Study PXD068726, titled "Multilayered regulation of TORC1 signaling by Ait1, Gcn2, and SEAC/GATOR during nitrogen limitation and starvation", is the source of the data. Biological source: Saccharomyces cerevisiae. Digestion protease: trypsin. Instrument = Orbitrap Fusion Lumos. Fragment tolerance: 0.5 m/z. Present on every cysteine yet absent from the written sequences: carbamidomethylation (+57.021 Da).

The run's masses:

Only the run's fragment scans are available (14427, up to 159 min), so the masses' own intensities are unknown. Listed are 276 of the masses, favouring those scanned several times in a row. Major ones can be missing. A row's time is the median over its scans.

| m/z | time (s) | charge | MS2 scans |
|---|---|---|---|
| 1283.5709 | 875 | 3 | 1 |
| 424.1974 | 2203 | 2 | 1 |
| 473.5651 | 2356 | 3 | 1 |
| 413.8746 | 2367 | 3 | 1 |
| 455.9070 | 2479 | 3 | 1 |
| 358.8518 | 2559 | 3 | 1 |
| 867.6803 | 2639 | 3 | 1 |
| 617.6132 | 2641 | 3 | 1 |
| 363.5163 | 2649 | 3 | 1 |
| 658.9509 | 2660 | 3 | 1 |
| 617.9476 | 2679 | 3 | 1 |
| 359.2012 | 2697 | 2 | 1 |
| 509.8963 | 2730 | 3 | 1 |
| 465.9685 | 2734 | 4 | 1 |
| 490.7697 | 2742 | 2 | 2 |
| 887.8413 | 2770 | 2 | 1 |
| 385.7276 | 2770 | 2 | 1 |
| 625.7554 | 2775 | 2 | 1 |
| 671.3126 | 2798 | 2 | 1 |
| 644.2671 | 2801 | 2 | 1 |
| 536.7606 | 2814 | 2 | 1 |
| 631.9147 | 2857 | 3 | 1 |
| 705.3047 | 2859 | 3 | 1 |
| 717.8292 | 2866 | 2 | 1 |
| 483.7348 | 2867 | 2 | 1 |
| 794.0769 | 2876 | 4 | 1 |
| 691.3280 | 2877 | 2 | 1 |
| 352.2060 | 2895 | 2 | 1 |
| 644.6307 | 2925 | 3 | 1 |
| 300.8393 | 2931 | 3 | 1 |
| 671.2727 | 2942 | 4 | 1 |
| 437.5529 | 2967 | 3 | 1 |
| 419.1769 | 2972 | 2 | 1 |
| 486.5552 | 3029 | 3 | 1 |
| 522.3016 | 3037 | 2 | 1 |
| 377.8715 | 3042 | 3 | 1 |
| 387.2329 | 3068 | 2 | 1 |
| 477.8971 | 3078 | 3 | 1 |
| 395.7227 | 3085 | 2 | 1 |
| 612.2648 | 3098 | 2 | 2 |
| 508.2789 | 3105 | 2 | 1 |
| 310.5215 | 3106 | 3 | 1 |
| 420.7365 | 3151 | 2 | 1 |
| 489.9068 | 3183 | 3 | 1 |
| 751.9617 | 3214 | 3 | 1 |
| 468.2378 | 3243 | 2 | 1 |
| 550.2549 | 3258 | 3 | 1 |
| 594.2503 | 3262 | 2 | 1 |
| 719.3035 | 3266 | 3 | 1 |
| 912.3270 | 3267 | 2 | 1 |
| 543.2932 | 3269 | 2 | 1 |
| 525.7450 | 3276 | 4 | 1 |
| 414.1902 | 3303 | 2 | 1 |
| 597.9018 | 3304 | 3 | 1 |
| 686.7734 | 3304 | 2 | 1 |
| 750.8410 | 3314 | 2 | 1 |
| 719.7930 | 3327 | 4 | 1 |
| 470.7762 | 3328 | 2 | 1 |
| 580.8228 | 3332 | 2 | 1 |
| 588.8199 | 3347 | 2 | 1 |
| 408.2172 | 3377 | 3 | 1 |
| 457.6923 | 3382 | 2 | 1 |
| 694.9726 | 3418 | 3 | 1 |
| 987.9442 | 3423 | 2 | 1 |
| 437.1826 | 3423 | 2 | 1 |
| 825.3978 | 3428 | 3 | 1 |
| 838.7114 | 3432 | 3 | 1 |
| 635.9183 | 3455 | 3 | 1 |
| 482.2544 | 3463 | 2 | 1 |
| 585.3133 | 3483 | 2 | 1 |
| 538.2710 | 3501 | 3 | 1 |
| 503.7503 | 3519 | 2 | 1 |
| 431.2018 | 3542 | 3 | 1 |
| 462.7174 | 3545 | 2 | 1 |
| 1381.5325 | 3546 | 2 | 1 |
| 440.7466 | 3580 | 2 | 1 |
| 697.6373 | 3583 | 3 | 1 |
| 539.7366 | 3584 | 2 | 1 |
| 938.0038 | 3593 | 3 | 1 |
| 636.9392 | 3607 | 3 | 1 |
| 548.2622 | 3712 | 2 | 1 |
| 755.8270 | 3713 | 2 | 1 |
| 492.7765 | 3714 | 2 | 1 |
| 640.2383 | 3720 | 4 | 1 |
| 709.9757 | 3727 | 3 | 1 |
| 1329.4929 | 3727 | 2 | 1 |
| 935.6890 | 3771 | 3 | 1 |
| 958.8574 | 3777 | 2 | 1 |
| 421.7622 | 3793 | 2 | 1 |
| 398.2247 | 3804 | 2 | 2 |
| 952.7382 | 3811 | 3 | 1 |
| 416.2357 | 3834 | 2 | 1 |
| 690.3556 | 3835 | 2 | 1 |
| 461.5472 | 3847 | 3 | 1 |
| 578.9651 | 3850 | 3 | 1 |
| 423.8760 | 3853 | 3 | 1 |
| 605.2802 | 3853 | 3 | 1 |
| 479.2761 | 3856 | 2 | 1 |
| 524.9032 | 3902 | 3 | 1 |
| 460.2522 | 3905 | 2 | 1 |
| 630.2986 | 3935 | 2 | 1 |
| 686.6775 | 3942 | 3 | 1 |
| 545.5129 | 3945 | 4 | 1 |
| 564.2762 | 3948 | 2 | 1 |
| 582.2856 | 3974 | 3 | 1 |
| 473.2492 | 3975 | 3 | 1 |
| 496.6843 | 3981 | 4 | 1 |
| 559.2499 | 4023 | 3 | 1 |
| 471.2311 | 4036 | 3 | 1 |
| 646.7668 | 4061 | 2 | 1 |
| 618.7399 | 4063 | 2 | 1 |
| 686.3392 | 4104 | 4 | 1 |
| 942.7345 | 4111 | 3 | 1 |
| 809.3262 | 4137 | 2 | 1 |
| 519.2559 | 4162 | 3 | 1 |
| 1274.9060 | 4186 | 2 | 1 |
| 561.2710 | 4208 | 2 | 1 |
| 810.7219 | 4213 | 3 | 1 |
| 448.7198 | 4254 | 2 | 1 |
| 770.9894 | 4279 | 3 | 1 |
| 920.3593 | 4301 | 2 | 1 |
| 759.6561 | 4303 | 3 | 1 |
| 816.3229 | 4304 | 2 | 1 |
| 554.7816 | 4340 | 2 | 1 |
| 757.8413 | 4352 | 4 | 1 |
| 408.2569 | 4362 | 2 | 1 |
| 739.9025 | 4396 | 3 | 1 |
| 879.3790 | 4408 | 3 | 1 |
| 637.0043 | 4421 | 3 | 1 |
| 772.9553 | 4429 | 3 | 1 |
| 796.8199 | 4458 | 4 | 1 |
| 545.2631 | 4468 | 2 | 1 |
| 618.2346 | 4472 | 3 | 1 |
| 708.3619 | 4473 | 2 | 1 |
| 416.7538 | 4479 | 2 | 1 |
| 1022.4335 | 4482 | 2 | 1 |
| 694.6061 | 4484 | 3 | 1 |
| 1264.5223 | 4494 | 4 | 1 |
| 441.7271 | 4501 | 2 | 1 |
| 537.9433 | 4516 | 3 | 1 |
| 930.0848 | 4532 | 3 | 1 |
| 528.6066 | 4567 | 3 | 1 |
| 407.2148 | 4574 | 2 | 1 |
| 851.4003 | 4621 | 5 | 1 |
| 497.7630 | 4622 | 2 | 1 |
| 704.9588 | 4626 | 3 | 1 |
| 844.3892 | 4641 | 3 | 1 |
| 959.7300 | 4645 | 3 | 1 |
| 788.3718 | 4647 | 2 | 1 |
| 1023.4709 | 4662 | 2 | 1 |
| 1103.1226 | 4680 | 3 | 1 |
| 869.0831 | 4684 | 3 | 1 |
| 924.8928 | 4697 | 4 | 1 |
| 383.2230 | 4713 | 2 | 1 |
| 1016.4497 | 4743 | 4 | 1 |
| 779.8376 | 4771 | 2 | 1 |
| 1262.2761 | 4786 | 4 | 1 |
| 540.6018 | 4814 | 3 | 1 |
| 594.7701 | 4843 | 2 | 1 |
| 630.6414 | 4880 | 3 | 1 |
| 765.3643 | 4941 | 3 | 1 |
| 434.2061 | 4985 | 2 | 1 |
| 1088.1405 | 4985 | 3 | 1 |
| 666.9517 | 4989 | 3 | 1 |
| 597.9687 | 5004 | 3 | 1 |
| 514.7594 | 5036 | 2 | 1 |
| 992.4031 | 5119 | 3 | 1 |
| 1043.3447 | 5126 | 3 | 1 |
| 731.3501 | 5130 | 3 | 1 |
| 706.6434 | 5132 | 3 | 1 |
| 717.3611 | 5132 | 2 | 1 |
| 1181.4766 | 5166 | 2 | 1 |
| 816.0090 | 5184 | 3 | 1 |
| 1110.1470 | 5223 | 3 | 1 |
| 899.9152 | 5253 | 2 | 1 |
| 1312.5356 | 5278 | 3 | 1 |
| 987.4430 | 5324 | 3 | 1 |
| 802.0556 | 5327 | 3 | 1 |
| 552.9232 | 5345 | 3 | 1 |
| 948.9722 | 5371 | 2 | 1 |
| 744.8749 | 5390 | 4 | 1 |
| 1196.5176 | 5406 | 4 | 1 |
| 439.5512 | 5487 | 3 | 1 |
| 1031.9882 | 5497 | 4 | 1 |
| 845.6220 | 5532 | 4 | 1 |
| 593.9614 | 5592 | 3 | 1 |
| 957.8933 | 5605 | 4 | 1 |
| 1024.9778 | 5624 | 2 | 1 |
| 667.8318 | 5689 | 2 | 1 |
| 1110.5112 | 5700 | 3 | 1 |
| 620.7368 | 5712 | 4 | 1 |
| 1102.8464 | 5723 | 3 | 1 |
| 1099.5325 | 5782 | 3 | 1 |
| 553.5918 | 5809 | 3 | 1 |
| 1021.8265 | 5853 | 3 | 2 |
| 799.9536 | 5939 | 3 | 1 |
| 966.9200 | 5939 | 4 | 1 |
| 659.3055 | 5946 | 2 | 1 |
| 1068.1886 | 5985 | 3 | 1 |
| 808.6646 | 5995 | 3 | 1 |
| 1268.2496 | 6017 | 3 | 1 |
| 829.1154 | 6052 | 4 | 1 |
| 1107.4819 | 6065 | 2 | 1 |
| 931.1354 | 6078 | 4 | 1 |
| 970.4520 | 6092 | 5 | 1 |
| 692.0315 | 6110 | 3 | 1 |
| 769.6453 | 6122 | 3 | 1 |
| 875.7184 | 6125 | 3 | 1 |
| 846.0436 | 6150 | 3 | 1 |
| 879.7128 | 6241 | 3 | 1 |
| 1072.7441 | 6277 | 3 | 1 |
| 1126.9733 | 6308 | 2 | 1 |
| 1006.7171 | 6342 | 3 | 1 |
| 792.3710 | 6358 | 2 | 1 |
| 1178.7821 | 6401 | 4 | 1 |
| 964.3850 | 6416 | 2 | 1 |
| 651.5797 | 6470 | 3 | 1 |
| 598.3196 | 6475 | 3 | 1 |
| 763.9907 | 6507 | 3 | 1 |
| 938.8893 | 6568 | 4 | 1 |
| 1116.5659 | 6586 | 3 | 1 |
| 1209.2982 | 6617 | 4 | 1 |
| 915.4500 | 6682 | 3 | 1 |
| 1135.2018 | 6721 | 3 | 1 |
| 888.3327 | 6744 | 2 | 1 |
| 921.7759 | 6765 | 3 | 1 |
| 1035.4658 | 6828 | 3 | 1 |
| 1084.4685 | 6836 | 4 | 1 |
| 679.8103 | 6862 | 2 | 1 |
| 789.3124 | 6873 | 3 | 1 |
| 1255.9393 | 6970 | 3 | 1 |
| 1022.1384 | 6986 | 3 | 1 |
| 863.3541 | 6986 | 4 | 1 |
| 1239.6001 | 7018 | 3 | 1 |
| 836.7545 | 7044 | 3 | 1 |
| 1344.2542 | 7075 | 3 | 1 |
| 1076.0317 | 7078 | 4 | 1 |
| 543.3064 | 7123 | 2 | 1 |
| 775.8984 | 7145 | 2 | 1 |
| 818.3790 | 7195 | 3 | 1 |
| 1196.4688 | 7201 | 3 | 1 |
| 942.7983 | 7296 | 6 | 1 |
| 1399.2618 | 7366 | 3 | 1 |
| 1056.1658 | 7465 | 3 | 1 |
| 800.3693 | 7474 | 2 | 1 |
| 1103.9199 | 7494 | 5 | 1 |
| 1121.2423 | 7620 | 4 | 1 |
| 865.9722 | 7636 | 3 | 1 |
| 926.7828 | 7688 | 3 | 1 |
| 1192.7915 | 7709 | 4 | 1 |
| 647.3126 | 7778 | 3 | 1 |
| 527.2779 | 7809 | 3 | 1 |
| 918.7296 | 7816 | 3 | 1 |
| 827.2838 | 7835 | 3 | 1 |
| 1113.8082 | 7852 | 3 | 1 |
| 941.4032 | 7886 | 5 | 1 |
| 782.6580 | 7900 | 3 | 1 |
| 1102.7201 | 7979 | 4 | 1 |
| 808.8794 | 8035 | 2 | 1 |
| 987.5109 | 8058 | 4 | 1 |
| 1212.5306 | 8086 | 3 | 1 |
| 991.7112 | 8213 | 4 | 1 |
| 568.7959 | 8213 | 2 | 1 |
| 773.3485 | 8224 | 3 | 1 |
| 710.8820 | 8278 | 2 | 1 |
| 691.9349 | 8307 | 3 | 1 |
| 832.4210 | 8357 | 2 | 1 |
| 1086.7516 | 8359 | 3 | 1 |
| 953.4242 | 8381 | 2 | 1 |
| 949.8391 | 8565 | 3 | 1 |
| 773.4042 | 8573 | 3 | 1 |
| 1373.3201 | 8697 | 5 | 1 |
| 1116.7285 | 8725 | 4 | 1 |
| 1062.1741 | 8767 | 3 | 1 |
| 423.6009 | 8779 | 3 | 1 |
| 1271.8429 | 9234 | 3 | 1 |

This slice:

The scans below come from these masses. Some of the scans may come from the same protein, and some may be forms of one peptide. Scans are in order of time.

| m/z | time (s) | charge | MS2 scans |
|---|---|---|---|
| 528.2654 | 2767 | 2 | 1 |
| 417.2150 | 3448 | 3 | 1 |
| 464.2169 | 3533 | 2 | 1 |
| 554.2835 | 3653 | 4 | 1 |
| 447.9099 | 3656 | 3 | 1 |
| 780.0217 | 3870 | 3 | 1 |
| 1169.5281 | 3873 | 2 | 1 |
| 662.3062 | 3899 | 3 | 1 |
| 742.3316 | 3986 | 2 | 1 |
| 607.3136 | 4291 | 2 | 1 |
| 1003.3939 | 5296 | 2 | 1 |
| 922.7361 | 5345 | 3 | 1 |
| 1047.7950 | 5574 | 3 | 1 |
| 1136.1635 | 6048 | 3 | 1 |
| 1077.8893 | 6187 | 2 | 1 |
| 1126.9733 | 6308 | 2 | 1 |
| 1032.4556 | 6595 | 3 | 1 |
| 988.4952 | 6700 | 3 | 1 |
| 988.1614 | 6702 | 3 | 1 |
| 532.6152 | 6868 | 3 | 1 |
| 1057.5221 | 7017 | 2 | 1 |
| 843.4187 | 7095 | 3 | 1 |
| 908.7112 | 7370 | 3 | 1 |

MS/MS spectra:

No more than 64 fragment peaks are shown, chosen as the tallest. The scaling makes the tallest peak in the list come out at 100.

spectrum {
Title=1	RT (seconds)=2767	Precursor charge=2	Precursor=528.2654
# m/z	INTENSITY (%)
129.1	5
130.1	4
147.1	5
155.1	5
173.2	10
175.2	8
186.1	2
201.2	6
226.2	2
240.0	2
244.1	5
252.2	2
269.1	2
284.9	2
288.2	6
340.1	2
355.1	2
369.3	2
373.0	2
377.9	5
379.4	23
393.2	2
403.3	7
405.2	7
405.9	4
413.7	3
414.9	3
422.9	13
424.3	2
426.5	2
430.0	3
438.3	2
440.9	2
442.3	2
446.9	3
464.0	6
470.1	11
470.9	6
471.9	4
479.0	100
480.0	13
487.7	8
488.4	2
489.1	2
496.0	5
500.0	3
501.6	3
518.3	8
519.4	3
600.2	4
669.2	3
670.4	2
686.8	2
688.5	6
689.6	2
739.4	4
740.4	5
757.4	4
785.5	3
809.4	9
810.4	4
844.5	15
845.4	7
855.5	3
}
Assignments: y1+ (147.1), y4+ (403.3), y5+ (518.3), y7+ (688.5), y8+ (855.5), b2+ (201.2), y1-H2O+ (129.1), y8-H3PO4+ (757.4), y8-H3PO4++ (379.4), y9-H3PO4+ (844.5), y9-H3PO4++ (422.9), a2+ (173.2), a3+ (340.1), precursor-H3PO4++ (479.0), y7+ iso1 (689.6), y9-H3PO4+ iso1 (845.4)
Leading candidate: ISS(ph)GIDAGKK (confidence 99%)
Source protein: Nucleolar protein NET1 (NET1, P47035)

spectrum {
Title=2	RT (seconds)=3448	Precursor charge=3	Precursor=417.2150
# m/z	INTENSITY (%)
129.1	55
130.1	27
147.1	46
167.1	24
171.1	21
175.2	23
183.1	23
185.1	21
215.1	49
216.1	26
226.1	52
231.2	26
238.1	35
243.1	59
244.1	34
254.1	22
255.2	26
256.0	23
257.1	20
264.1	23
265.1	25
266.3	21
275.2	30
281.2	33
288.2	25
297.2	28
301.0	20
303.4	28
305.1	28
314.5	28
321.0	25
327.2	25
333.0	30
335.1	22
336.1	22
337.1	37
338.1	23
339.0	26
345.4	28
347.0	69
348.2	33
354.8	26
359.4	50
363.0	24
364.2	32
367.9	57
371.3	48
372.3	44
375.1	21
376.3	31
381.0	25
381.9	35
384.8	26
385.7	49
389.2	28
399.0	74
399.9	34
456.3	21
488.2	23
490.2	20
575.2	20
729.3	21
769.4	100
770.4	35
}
Assignments: y1+ (147.1), y2+ (275.2), y3+ (389.2), y5+ (575.2), y5++ (288.2), y6++ (337.1), b2+ (243.1), b7++ (381.9), y1-H2O+ (129.1), a2+ (215.1), y3-H2O+ or y7-H3PO4++ (371.3), y4+ or b9++ (488.2), precursor-H3PO4+++ (384.8)
Leading candidate: IEAPS(ph)PSVNKK (confidence 98%)
Source protein: Nucleolar protein NET1 (NET1, P47035)

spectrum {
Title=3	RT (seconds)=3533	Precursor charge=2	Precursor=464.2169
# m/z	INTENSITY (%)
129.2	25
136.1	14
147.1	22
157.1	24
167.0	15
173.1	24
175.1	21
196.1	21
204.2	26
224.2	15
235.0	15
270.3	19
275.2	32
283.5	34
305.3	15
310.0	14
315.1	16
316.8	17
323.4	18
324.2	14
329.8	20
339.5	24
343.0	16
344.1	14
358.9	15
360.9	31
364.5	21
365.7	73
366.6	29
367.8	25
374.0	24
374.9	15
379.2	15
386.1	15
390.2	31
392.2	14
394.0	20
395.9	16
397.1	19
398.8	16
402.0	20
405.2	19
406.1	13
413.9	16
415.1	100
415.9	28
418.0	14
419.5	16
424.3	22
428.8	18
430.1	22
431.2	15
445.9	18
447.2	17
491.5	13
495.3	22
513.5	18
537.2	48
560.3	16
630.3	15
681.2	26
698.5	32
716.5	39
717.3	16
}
Relative to scan 1, the neutral mass is about 128.10 Da lighter. Recurring here: that scan's y1+. Shifted by that mass: that scan's y4+ to 275.2 (y3+ here), y5+ to 390.2 (y4+ here), y7+ to 560.3 (y6+ here).
Assignments: y1+ (147.1), y2+ (204.2), y3+ (275.2), y4+ (390.2), y6+ (560.3), y7-NH3+ (630.3), y8-H3PO4+ (716.5), precursor-H3PO4++ (415.1), y8-H3PO4+ iso1 (717.3)
Leading candidate: IS(ph)SGIDAGK (confidence 60%); else ISS(ph)GIDAGK (confidence 40%)
Same sequence; the site is what is uncertain.
Source protein: Nucleolar protein NET1 (NET1, P47035)

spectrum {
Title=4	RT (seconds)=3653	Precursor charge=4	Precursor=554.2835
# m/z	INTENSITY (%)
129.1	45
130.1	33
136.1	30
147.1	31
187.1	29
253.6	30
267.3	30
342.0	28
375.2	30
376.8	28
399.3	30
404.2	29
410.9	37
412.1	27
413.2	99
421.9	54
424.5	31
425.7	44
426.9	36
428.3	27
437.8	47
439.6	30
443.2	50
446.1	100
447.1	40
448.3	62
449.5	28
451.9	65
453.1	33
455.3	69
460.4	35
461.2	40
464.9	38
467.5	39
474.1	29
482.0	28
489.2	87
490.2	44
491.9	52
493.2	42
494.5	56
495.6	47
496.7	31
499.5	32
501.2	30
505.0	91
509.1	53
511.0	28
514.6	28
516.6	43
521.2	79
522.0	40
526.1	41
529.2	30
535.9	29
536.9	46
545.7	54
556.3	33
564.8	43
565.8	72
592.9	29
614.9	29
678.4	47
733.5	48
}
Assignments: y1+ (147.1), y3+ (375.2), b8++ (501.2)
Leading candidate: QQEHQPPRKSSLET(ph)IVEK (confidence 25%); else QQEHQPPRKS(ph)SLETIVEK (confidence 15%); else QQEHQPPRKSS(ph)LETIVEK (confidence 15%)
Same sequence; the site is what is uncertain.
Source protein: Nucleolar protein NET1 (NET1, P47035), if the peptide is right

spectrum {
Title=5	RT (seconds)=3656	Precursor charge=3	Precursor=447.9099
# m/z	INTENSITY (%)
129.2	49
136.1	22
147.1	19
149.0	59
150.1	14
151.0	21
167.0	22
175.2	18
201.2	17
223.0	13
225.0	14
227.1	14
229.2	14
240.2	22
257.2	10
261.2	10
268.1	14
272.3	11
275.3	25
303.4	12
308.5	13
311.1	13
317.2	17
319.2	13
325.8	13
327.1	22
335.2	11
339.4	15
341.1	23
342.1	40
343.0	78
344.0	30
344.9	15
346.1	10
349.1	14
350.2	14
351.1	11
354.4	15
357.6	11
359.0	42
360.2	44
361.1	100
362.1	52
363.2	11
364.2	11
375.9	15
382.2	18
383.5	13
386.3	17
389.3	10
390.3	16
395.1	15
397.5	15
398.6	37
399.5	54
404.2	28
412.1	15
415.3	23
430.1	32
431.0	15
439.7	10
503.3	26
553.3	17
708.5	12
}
Assignments: y1+ (147.1), y2+ (275.3), y3+ (404.2), y4+ (503.3), y2-H2O+ (257.2), y6++ or b10+++ (399.5)
Leading candidate: KSSLET(ph)IVEKK (confidence 45%); else KSS(ph)LETIVEKK (confidence 30%); else KS(ph)SLETIVEKK (confidence 20%)
Same sequence; the site is what is uncertain.
Source protein: Nucleolar protein NET1 (NET1, P47035)

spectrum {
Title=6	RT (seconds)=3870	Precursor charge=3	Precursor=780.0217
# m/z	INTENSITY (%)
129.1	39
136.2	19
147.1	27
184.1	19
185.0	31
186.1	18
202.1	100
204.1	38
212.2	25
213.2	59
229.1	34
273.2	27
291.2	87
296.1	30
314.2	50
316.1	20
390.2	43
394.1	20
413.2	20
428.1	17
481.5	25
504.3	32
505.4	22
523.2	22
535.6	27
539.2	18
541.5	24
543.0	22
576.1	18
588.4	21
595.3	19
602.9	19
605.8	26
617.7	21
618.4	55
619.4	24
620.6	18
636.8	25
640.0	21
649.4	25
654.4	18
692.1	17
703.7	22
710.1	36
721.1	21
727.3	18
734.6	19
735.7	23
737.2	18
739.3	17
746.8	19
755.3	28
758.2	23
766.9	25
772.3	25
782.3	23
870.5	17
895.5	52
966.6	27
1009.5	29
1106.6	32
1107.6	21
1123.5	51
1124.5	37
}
Assignments: y1+ (147.1), y2+ (204.1), y3+ (291.2), y4+ (390.2), y5+ (504.3), y6+ (618.4), y8+ (895.5), y9+ (1009.5), y10+ (1123.5), b2+ (202.1), b3+ (273.2), b6+ (588.4), y1-H2O+ (129.1), y10-NH3+ (1106.6), b2-H2O+ (184.1), b2-NH3+ (185.0), b11-H2O++ (543.0), imm. Y (136.2), y6+ iso1 (619.4), y10-NH3+ iso1 (1107.6), y10+ iso1 (1124.5)
Leading candidate: SNASNNSNPDTINNNYNNVSGK (confidence 99%)
Source protein: Activator of stress genes 1 (ASG1, P40467)

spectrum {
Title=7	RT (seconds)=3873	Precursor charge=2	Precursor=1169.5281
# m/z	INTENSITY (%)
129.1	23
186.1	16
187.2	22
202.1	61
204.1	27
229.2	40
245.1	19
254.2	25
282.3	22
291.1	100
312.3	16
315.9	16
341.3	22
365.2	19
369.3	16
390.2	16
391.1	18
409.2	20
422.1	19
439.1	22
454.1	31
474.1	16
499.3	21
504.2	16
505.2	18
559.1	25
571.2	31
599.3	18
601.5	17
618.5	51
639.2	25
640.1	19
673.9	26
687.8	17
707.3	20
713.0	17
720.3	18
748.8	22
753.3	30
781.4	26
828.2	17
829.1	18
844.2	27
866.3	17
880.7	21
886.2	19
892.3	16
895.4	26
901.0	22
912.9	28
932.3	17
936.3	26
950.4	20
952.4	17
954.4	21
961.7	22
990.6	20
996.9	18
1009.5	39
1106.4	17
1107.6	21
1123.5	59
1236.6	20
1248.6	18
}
The same neutral mass as scan 6, in a different charge state and at about the same time. Shared peaks include scan 6's y2+, y3+, y4+, y5+, y6+, y8+, y9+ and y10+.
Assignments: y2+ (204.1), y3+ (291.1), y4+ (390.2), y5+ (504.2), y6+ (618.5), y7+ (781.4), y8+ (895.4), y9+ (1009.5), y10+ (1123.5), y11+ (1236.6), b2+ (202.1), b5+ (474.1), y1-H2O+ (129.1), y2-H2O+ (186.1), y10-NH3+ (1106.4), b6-NH3+ (571.2), a3+ (245.1)
Leading candidate: SNASNNSNPDTINNNYNNVSGK (confidence 99%)
Source protein: Activator of stress genes 1 (ASG1, P40467)

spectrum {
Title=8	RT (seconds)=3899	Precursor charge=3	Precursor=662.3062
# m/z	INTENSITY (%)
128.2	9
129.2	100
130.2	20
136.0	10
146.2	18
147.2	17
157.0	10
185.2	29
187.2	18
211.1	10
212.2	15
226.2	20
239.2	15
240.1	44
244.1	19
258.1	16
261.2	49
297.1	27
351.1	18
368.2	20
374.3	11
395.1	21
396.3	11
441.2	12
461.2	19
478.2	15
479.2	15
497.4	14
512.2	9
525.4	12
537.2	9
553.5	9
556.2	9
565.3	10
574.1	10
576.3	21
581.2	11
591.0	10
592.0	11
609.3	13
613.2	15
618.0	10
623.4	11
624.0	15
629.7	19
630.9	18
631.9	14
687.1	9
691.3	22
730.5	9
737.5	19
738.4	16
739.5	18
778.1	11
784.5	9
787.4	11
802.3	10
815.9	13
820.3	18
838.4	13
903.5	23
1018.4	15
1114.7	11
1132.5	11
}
Assignments: y2+ (261.2), y3+ (374.3), y4+ (461.2), y5+ (576.3), y6+ (691.3), y7+ (820.3), y2-NH3+ (244.1), y7-H2O+ (802.3), y9-H3PO4+ (1018.4), y15-H3PO4++ (815.9), b2-H2O+ (239.2), b2-NH3+ (240.1), b3-NH3+ (297.1), b4-H2O+ (395.1), b6-H2O+ (609.3), b7-H2O+ (737.5), y1-H2O+ or b2++ (129.2), precursor-H3PO4+++ (629.7)
Leading candidate: QQGVTIKNDT(ph)EDDSINK (confidence 99%)
Source protein: ARS-binding factor 1 (ABF1, P14164)

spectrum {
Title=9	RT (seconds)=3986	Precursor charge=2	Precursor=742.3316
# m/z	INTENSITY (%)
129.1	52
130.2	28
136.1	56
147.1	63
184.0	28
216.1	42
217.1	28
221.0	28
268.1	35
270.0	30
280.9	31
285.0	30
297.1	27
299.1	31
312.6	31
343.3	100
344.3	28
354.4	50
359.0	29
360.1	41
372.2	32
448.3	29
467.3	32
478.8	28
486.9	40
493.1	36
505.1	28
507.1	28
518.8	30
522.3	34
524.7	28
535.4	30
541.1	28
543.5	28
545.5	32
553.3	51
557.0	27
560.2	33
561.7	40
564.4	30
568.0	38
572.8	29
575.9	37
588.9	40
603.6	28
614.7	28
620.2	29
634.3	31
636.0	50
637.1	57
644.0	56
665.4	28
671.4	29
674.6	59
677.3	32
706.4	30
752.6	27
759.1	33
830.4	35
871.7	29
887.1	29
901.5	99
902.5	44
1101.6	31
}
Assignments: y1+ (147.1), y3+ (343.3), y8+ (830.4), y9+ (901.5), y11+ (1101.6), b2+ (216.1), y1-H2O+ (129.1), b3-H3PO4+ (285.0), b4-H3PO4+ (372.2), b7-H3PO4+ (671.4), y9+ iso1 (902.5)
Leading candidate: SQS(ph)SIADNNGSPVK (confidence 75%); else S(ph)QSSIADNNGSPVK (confidence 10%); else SQSS(ph)IADNNGSPVK (confidence 10%)
Same sequence; the site is what is uncertain.
Source protein: Nucleolar protein NET1 (NET1, P47035)

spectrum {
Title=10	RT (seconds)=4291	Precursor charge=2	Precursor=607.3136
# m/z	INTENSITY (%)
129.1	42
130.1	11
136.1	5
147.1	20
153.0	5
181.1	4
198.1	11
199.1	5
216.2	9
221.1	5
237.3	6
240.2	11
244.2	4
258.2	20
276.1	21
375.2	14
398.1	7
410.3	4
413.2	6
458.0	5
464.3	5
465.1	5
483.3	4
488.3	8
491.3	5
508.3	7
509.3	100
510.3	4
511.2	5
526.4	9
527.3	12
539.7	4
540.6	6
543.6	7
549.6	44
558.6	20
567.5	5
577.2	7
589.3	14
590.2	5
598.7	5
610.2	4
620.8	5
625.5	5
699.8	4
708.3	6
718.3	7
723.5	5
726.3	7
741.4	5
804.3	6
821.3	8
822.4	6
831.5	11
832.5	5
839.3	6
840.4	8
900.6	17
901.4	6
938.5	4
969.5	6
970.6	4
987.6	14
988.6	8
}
Assignments: y1+ (147.1), y2+ (276.1), y3+ (375.2), y4+ (488.3), y5+ (589.3), y6+ (718.3), y7+ (831.5), b2+ (216.2), b6+ (726.3), b7+ (839.3), b8+ (938.5), y1-H2O+ (129.1), y2-H2O+ (258.2), y8-H3PO4+ (900.6), y9-H3PO4+ (987.6), b2-H2O+ (198.1), b4-H3PO4+ (398.1), b5-H3PO4+ (527.3), b6-H2O+ (708.3), b7-H3PO4+ (741.4), b7-H2O+ (821.3), b8-H3PO4+ (840.4), b9-H3PO4+ (969.5), precursor-H3PO4++ (558.6), y5+ iso1 (590.2), y7+ iso1 (832.5), y8-H3PO4+ iso1 (901.4), b9-H3PO4+ iso1 (970.6), y9-H3PO4+ iso1 (988.6)
Leading candidate: KSS(ph)LETIVEK (confidence 90%); else KS(ph)SLETIVEK (confidence 5%)
Same sequence; the site is what is uncertain.
Source protein: Nucleolar protein NET1 (NET1, P47035)

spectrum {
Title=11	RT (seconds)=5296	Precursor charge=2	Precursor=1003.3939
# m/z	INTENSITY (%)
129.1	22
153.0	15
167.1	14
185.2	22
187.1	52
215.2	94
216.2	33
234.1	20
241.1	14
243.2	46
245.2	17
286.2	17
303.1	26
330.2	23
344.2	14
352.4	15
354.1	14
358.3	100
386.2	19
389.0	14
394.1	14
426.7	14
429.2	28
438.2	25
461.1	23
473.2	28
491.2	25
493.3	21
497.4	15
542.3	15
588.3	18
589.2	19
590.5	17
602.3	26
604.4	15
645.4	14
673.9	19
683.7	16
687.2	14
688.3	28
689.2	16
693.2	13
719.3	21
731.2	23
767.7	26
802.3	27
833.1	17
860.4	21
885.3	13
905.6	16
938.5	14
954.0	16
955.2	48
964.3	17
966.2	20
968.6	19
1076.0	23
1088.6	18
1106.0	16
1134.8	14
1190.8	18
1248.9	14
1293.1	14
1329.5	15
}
Assignments: y2+ (234.1), y5+ (589.2), b2+ (243.2), b3+ (358.3), b6+ (687.2), b7+ (802.3), y1-H2O+ (129.1), y3-H3PO4+ (303.1), y5-H3PO4+ (491.2), a2+ (215.2), a3+ (330.2), a4+ (429.2)
Leading candidate: LEDVDDDDIEEESTS(ph)SK (confidence 55%); else LEDVDDDDIEEES(ph)TSSK (confidence 15%); else LEDVDDDDIEEESTSS(ph)K (confidence 10%); else LEDVDDDDIEEEST(ph)SSK (confidence 5%)
Same sequence; the site is what is uncertain.
Source protein: Ribosome biogenesis protein MAK21 (MAK21, Q12176)

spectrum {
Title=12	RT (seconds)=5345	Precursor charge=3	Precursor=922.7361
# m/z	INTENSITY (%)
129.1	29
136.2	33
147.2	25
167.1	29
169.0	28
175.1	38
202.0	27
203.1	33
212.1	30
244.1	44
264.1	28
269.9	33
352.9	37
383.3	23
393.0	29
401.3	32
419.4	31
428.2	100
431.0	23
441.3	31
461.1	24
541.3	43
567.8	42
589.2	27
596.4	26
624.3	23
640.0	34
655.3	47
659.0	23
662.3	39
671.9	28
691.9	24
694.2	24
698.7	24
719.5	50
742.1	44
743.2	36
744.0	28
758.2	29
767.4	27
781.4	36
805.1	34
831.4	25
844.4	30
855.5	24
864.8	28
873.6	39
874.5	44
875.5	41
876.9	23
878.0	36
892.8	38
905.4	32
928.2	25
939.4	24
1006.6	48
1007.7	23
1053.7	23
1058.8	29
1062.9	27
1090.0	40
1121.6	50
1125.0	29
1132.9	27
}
Assignments: y1+ (175.1), y4+ (428.2), y5+ (541.3), y6+ (655.3), y8+ (905.4), y9+ (1006.6), y10+ (1121.6), y19++ (1062.9), b2+ (203.1), y19-H2O++ (1053.7), b16-H3PO4++ or y15-H2O++ (831.4), imm. Y (136.2), y9+ iso1 (1007.7)
Leading candidate: SDSNS(ph)ASSNREQDSVDTYSNIPVGR picked at isotope +1 (confidence 35%); else SDS(ph)NSASSNREQDSVDTYSNIPVGR picked at isotope +1 (confidence 20%); else SDSNSAS(ph)SNREQDSVDTYSNIPVGR picked at isotope +1 (confidence 15%); else SDSNSASS(ph)NREQDSVDTYSNIPVGR picked at isotope +1 (confidence 15%)
Same sequence; the site is what is uncertain.
Source protein: Activator of stress genes 1 (ASG1, P40467)

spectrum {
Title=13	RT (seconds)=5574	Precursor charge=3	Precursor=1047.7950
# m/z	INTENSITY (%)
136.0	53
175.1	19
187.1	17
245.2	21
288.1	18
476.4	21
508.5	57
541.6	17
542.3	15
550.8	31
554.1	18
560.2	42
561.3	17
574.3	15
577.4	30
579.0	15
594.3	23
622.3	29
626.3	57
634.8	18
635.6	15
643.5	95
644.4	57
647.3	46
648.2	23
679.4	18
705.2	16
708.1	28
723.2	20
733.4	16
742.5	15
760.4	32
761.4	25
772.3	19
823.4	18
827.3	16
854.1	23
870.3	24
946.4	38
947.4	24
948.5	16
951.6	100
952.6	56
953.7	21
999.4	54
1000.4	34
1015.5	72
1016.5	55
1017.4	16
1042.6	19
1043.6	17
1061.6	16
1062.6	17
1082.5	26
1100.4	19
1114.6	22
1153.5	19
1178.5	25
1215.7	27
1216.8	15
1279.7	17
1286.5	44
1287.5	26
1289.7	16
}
Assignments: y1+ (175.1), y2+ (288.1), y5+ (560.2), y6+ (647.3), y7+ (760.4), y9+ (946.4), y10+ (1061.6), y12+ (1289.7), b7+ (823.4), b16++ (870.3), y5-H2O+ (542.3), imm. Y (136.0), y5+ iso1 (561.3), y6+ iso1 (648.2), y9+ iso1 (947.4)
Leading candidate: MGEYNDLQPSSSSNNNNNNDGELSGTNLR (confidence 90%)
Source protein: ARS-binding factor 1 (ABF1, P14164)

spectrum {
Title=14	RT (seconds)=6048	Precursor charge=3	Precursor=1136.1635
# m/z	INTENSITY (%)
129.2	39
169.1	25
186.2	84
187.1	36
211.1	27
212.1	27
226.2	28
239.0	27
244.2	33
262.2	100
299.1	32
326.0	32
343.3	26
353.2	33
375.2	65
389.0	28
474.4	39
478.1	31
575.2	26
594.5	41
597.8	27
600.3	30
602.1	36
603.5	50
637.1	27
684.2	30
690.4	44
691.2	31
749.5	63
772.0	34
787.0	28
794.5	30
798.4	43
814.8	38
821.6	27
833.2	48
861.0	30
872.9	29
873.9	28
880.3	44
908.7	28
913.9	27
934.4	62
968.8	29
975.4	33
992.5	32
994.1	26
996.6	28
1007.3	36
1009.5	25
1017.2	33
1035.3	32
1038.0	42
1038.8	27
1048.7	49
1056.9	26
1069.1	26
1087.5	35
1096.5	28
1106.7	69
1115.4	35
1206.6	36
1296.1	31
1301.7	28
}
Assignments: y2+ (262.2), y3+ (375.2), y4+ (474.4), y6+ (690.4), y8+ (934.4), y9+ (1048.7), y11+ (1206.6), y18++ (975.4), b7+ (798.4), b14++ (787.0), b10-H2O+ (1096.5), a2+ (186.2)
Leading candidate: NVNNNKNDSNDDNNGNNNNDASNLMESVLDK (confidence 90%)
Source protein: ARS-binding factor 1 (ABF1, P14164)

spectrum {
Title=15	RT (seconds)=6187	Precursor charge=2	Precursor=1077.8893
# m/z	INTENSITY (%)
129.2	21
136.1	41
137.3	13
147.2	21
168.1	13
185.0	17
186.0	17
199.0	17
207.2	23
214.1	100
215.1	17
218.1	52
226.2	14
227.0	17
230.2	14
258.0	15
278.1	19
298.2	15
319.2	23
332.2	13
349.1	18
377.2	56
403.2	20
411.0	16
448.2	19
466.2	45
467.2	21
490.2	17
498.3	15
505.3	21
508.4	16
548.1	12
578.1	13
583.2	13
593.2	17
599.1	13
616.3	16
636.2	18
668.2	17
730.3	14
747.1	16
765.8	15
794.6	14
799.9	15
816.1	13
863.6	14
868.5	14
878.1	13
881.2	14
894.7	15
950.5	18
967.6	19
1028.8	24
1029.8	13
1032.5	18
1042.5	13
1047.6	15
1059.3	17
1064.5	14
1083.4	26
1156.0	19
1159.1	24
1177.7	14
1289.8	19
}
Assignments: y1+ (147.2), y2+ (218.1), y3+ (319.2), y4+ (466.2), y8+ (950.5), b2+ (214.1), b3+ (377.2), b4+ (448.2), y1-H2O+ (129.2), imm. Y (136.1)
Leading candidate: VNYAES(ph)DDDDS(ph)DTTFTAK picked at isotope +1 (confidence 55%); else VNYAES(ph)DDDDSDT(ph)TFTAK picked at isotope +1 (confidence 20%); else VNYAES(ph)DDDDSDTT(ph)FTAK picked at isotope +1 (confidence 15%)
Same sequence; the site is what is uncertain.
Source protein: DNA mismatch repair protein MSH6 (MSH6, Q03834)

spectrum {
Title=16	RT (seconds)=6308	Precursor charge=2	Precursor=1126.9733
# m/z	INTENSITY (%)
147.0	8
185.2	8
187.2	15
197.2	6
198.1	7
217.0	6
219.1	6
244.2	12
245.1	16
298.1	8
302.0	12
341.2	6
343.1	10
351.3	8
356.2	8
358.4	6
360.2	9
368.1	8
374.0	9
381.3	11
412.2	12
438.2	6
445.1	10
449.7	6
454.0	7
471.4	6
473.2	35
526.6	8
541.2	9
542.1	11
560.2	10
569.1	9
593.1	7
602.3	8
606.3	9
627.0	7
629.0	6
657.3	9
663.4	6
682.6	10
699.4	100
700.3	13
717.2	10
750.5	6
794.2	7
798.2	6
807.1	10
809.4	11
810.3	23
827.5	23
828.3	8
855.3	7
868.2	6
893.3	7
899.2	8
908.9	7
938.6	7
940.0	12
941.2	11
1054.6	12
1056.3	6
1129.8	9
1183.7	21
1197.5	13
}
Assignments: y1+ (147.0), y3+ (360.2), y4+ (473.2), y5+ (602.3), y6+ (699.4), y7+ (827.5), y9+ (1054.6), y10+ (1183.7), b2+ (187.2), b3+ (302.0), b5+ (560.2), y3-NH3+ (343.1), y7-H2O+ (809.4), y7-NH3+ (810.3), b5-H2O+ (542.1), b6-H2O+ (657.3), y6+ iso1 (700.3), y7+ iso1 (828.3)
Leading candidate: ADDEEDLS(ph)DENIQPELRGQ (confidence 99%)
Source protein: ARS-binding factor 1 (ABF1, P14164)

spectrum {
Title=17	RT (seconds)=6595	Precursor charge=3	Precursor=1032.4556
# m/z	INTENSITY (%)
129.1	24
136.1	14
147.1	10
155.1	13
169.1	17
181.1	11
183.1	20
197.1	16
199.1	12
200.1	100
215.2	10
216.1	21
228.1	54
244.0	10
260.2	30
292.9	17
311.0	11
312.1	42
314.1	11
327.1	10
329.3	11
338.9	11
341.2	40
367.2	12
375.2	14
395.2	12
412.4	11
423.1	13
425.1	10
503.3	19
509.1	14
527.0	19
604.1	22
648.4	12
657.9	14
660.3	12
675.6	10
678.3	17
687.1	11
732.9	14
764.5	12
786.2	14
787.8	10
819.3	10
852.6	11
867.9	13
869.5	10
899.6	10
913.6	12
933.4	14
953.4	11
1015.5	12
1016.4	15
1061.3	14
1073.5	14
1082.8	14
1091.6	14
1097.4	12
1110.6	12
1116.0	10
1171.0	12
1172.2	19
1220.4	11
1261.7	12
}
Assignments: y1+ (147.1), y2+ (260.2), y3+ (375.2), y4+ (503.3), y11+ (1261.7), b2+ (228.1), b3+ (341.2), b16++ (953.4), b18++ (1082.8), y1-H2O+ (129.1), y14-H3PO4++ (787.8), y17-H3PO4++ (1015.5), y20-H3PO4++ (1171.0), a2+ (200.1), imm. Y (136.1)
Leading candidate: NLLTNTPVDYEYES(ph)DAEEEQGDKDIK (confidence 95%)
Source protein: Ribosome biogenesis protein MAK21 (MAK21, Q12176)

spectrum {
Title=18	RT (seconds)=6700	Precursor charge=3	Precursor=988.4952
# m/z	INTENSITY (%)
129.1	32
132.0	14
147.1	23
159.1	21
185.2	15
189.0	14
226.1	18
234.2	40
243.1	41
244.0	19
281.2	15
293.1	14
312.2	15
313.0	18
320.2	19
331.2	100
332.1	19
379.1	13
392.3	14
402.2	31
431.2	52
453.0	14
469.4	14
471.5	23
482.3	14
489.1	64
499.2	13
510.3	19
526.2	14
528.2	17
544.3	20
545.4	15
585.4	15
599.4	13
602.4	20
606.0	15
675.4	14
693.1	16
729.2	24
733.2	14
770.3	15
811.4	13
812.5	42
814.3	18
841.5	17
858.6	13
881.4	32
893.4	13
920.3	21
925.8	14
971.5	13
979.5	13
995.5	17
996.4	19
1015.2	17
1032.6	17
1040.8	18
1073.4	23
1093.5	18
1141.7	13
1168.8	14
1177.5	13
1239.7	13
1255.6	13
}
Assignments: y1+ (147.1), y2+ (234.2), y3+ (331.2), y4+ (402.2), y5+ (489.1), y6+ (602.4), y8+ (812.5), y9+ (979.5), y10+ (1093.5), y18++ (1032.6), b2+ (189.0), b4+ (431.2), b5+ (544.3), b12+ (1255.6), b13++ (693.1), y1-H2O+ (129.1), y10-H3PO4+ (995.5), b5-H2O+ (526.2), b10-H2O+ (996.4), b9-H2O+ or y9-H3PO4+ (881.4)
Leading candidate: TSNQIALGNDKIEEINENS(ph)PLLSAPSK picked at isotope +1 (confidence 98%)
Source protein: Vacuolar basic amino acid transporter 4 (VBA4, Q04602)

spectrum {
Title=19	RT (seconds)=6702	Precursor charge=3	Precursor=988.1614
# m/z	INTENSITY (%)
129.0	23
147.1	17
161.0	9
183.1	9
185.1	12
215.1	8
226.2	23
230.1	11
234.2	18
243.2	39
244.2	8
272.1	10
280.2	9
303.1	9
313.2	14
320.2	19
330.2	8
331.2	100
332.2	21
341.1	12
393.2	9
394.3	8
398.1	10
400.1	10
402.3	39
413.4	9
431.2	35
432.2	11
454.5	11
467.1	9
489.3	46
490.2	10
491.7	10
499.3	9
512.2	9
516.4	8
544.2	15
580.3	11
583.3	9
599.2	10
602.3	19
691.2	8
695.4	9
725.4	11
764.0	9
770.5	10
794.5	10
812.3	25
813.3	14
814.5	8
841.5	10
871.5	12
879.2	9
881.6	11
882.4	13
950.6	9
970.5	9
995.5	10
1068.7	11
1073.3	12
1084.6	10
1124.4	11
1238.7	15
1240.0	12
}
Assignments: y1+ (147.1), y2+ (234.2), y3+ (331.2), y4+ (402.3), y5+ (489.3), y6+ (602.3), y8+ (812.3), y13++ (725.4), b3+ (303.1), b4+ (431.2), b5+ (544.2), y3-H2O+ (313.2), y8-H2O+ (794.5), y10-H3PO4+ (995.5), b9-NH3+ (882.4), a2+ (161.0), y12-H3PO4+ or b12-NH3+ (1238.7), b4+ iso1 (432.2), y5+ iso1 (490.2), y8+ iso1 (813.3)
Leading candidate: TSNQIALGNDKIEEINENS(ph)PLLSAPSK (confidence 99%)
Source protein: Vacuolar basic amino acid transporter 4 (VBA4, Q04602)

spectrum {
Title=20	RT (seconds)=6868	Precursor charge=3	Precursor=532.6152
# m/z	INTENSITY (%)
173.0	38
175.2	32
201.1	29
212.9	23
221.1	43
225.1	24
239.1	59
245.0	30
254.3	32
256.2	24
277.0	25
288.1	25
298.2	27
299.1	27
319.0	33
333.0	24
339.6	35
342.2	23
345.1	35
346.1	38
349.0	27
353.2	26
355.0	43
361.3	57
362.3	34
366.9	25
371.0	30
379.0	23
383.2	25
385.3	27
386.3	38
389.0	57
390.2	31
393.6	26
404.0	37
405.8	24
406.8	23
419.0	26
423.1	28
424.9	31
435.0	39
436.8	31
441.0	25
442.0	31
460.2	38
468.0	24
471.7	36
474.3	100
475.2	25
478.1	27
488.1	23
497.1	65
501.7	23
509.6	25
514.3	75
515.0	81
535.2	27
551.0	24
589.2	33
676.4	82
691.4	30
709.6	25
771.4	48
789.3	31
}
Assignments: y1+ (175.2), y3+ (361.3), y4+ (474.3), y5+ (589.2), y6+ (676.4), b2+ (256.2), b3+ (353.2), y4+ iso1 (475.2)
Leading candidate: VRPSLS(ph)SLSDLVSR (confidence 50%); else VRPS(ph)LSSLSDLVSR (confidence 30%); else VRPSLSS(ph)LSDLVSR (confidence 15%)
Same sequence; the site is what is uncertain.
Source protein: Nucleolar protein NET1 (NET1, P47035)

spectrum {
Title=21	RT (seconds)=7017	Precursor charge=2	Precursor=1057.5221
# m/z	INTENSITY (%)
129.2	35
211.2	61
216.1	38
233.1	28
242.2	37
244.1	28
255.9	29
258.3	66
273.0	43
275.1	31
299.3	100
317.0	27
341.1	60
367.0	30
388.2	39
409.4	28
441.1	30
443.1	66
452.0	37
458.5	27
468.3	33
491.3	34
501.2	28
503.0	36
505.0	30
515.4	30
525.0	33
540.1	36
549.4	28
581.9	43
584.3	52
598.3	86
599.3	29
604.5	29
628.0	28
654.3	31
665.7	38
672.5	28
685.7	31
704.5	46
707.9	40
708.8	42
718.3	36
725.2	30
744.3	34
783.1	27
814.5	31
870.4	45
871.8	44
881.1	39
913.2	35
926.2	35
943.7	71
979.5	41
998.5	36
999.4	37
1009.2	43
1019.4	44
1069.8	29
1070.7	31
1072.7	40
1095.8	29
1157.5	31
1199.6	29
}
Assignments: y2+ (275.1), y4+ (501.2), y5+ (598.3), y8+ (870.4), y10+ (1070.7), b2+ (216.1), b3+ (317.0), y12-H2O++ (672.5), a6+ (628.0), a7+ (725.2), y3+ or b4+ (388.2), y5+ iso1 (599.3)
Leading candidate: TNTATS(ph)PYQSLANSPLIQK (confidence 55%); else TNTAT(ph)SPYQSLANSPLIQK (confidence 25%); else TNTATSPY(ph)QSLANSPLIQK (confidence 5%)
Same sequence; the site is what is uncertain.
Source protein: Anaphase-promoting complex subunit CDC16 (CDC16, P09798)

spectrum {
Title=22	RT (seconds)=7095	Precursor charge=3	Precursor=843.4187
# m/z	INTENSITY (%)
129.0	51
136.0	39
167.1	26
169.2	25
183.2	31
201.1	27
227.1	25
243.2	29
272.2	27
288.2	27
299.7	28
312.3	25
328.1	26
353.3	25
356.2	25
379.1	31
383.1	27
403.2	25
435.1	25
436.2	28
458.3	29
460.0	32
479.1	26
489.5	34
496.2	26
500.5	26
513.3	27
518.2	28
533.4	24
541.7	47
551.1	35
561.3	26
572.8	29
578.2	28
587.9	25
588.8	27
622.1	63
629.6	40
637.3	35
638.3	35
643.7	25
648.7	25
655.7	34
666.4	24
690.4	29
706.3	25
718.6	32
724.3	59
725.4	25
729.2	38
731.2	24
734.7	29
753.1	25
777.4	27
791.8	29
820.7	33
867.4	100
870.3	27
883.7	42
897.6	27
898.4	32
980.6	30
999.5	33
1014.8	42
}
Assignments: y2++ (167.1), y10++ (629.6), y1-H2O+ (129.0), b16-H2O++ (897.6), a7+ (777.4), y4+ or b5+ (561.3)
Leading candidate: EFIGNDEGEVT(ph)AIRTVRVEWK (confidence 30%); else EFIGNDEGEVTAIRT(ph)VRVEWK (confidence 20%)
Same sequence; the site is what is uncertain.
Source protein: Glutamate synthase [NADH] (GLT1, Q12680), if the peptide is right

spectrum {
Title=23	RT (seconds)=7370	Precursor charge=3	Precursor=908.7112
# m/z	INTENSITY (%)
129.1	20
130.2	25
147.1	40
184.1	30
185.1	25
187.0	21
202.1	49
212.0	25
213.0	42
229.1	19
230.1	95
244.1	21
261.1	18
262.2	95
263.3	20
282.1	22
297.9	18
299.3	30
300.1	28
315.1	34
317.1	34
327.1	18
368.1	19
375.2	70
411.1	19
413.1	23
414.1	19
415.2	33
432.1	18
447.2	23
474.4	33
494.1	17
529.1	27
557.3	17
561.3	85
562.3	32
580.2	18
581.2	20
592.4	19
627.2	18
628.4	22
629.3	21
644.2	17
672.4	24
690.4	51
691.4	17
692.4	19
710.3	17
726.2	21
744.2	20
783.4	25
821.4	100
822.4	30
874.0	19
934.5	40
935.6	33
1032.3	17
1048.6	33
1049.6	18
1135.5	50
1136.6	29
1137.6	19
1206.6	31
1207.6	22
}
Assignments: y1+ (147.1), y2+ (262.2), y3+ (375.2), y4+ (474.4), y5+ (561.3), y6+ (690.4), y7+ (821.4), y8+ (934.5), y9+ (1048.6), y10+ (1135.5), y11+ (1206.6), y19++ (1032.3), b2+ (230.1), b3+ (317.1), y1-H2O+ (129.1), y2-H2O+ (244.1), y6-H2O+ (672.4), b2-H2O+ (212.0), b2-NH3+ (213.0), b4-H2O+ (413.1), b5-NH3+ (529.1), b6-NH3+ (644.2), a2+ (202.1), y5+ iso1 (562.3), y6+ iso1 (691.4), y7+ iso1 (822.4), y9+ iso1 (1049.6), y10+ iso1 (1136.6), y11+ iso1 (1207.6)
Leading candidate: NDSNDDNN(deam)GNNNNDASNLMESVLDK (confidence 35%); else NDSN(deam)DDNNGNNNNDASNLMESVLDK (confidence 10%); else NDSNDDNNGNNN(deam)NDASNLMESVLDK (confidence 10%); else NDSNDDNNGNN(deam)NNDASNLMESVLDK (confidence 5%)
Source protein: ARS-binding factor 1 (ABF1, P14164), if the peptide is right

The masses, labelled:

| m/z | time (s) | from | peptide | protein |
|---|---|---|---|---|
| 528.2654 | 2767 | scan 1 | ISS(ph)GIDAGKK | NET1 |
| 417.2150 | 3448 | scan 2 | IEAPS(ph)PSVNKK | NET1 |
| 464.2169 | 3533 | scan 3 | IS(ph)SGIDAGK (site uncertain) | NET1 |
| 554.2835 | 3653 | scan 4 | QQEHQPPRKSSLET(ph)IVEK (only a guess) | NET1, if the peptide is right |
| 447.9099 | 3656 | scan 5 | KSSLET(ph)IVEKK (site uncertain) | NET1 |
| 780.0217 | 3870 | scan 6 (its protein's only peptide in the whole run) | SNASNNSNPDTINNNYNNVSGK | ASG1 (rests on one peptide) |
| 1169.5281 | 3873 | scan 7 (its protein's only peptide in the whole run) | SNASNNSNPDTINNNYNNVSGK | ASG1 (rests on one peptide) |
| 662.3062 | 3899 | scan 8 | QQGVTIKNDT(ph)EDDSINK | ABF1 |
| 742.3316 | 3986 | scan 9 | SQS(ph)SIADNNGSPVK (site uncertain) | NET1 |
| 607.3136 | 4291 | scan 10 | KSS(ph)LETIVEK (site uncertain) | NET1 |
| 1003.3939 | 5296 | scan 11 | LEDVDDDDIEEESTS(ph)SK (site uncertain) | MAK21 |
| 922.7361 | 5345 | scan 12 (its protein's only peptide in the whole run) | SDSNS(ph)ASSNREQDSVDTYSNIPVGR picked at isotope +1 (site uncertain) | ASG1 (rests on one peptide) |
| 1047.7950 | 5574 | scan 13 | MGEYNDLQPSSSSNNNNNNDGELSGTNLR | ABF1 |
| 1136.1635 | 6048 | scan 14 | NVNNNKNDSNDDNNGNNNNDASNLMESVLDK | ABF1 |
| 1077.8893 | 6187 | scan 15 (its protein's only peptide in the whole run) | VNYAES(ph)DDDDS(ph)DTTFTAK picked at isotope +1 (site uncertain) | MSH6 (rests on one peptide) |
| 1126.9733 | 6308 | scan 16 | ADDEEDLS(ph)DENIQPELRGQ | ABF1 |
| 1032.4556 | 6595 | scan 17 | NLLTNTPVDYEYES(ph)DAEEEQGDKDIK | MAK21 |
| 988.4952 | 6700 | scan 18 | TSNQIALGNDKIEEINENS(ph)PLLSAPSK picked at isotope +1 | VBA4 |
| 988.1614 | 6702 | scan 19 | TSNQIALGNDKIEEINENS(ph)PLLSAPSK | VBA4 |
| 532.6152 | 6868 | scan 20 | VRPSLS(ph)SLSDLVSR (site uncertain) | NET1 |
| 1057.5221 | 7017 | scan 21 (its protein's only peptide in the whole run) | TNTATS(ph)PYQSLANSPLIQK (site uncertain) | CDC16 (rests on one peptide) |
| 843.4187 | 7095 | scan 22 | EFIGNDEGEVT(ph)AIRTVRVEWK (only a guess) | GLT1, if the peptide is right |
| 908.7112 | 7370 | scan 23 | NDSNDDNN(deam)GNNNNDASNLMESVLDK (only a guess) | ABF1, if the peptide is right |

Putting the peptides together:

- Scans 1, 2, 3, 5, 9, 10 and 20: 7 peptides of Nucleolar protein NET1 (NET1, P47035). These scans cover residues 257-266, 437-450, 495-505, 1028-1038 and 1079-1092 of its 1189 residues. Scan 4 may belong here too.
- Scans 6, 7 and 12: 2 peptides of Activator of stress genes 1 (ASG1, P40467). These scans cover residues 210-234 and 810-831 of its 964 residues.
- Scans 8, 13, 14 and 16: 4 peptides of ARS-binding factor 1 (ABF1, P14164). These scans cover residues 180-196, 436-464, 488-518 and 713-731 of its 731 residues. Scan 23 may belong here too.
- Scans 11 and 17: 2 peptides of Ribosome biogenesis protein MAK21 (MAK21, Q12176). These scans cover residues 115-131 and 697-722 of its 1025 residues.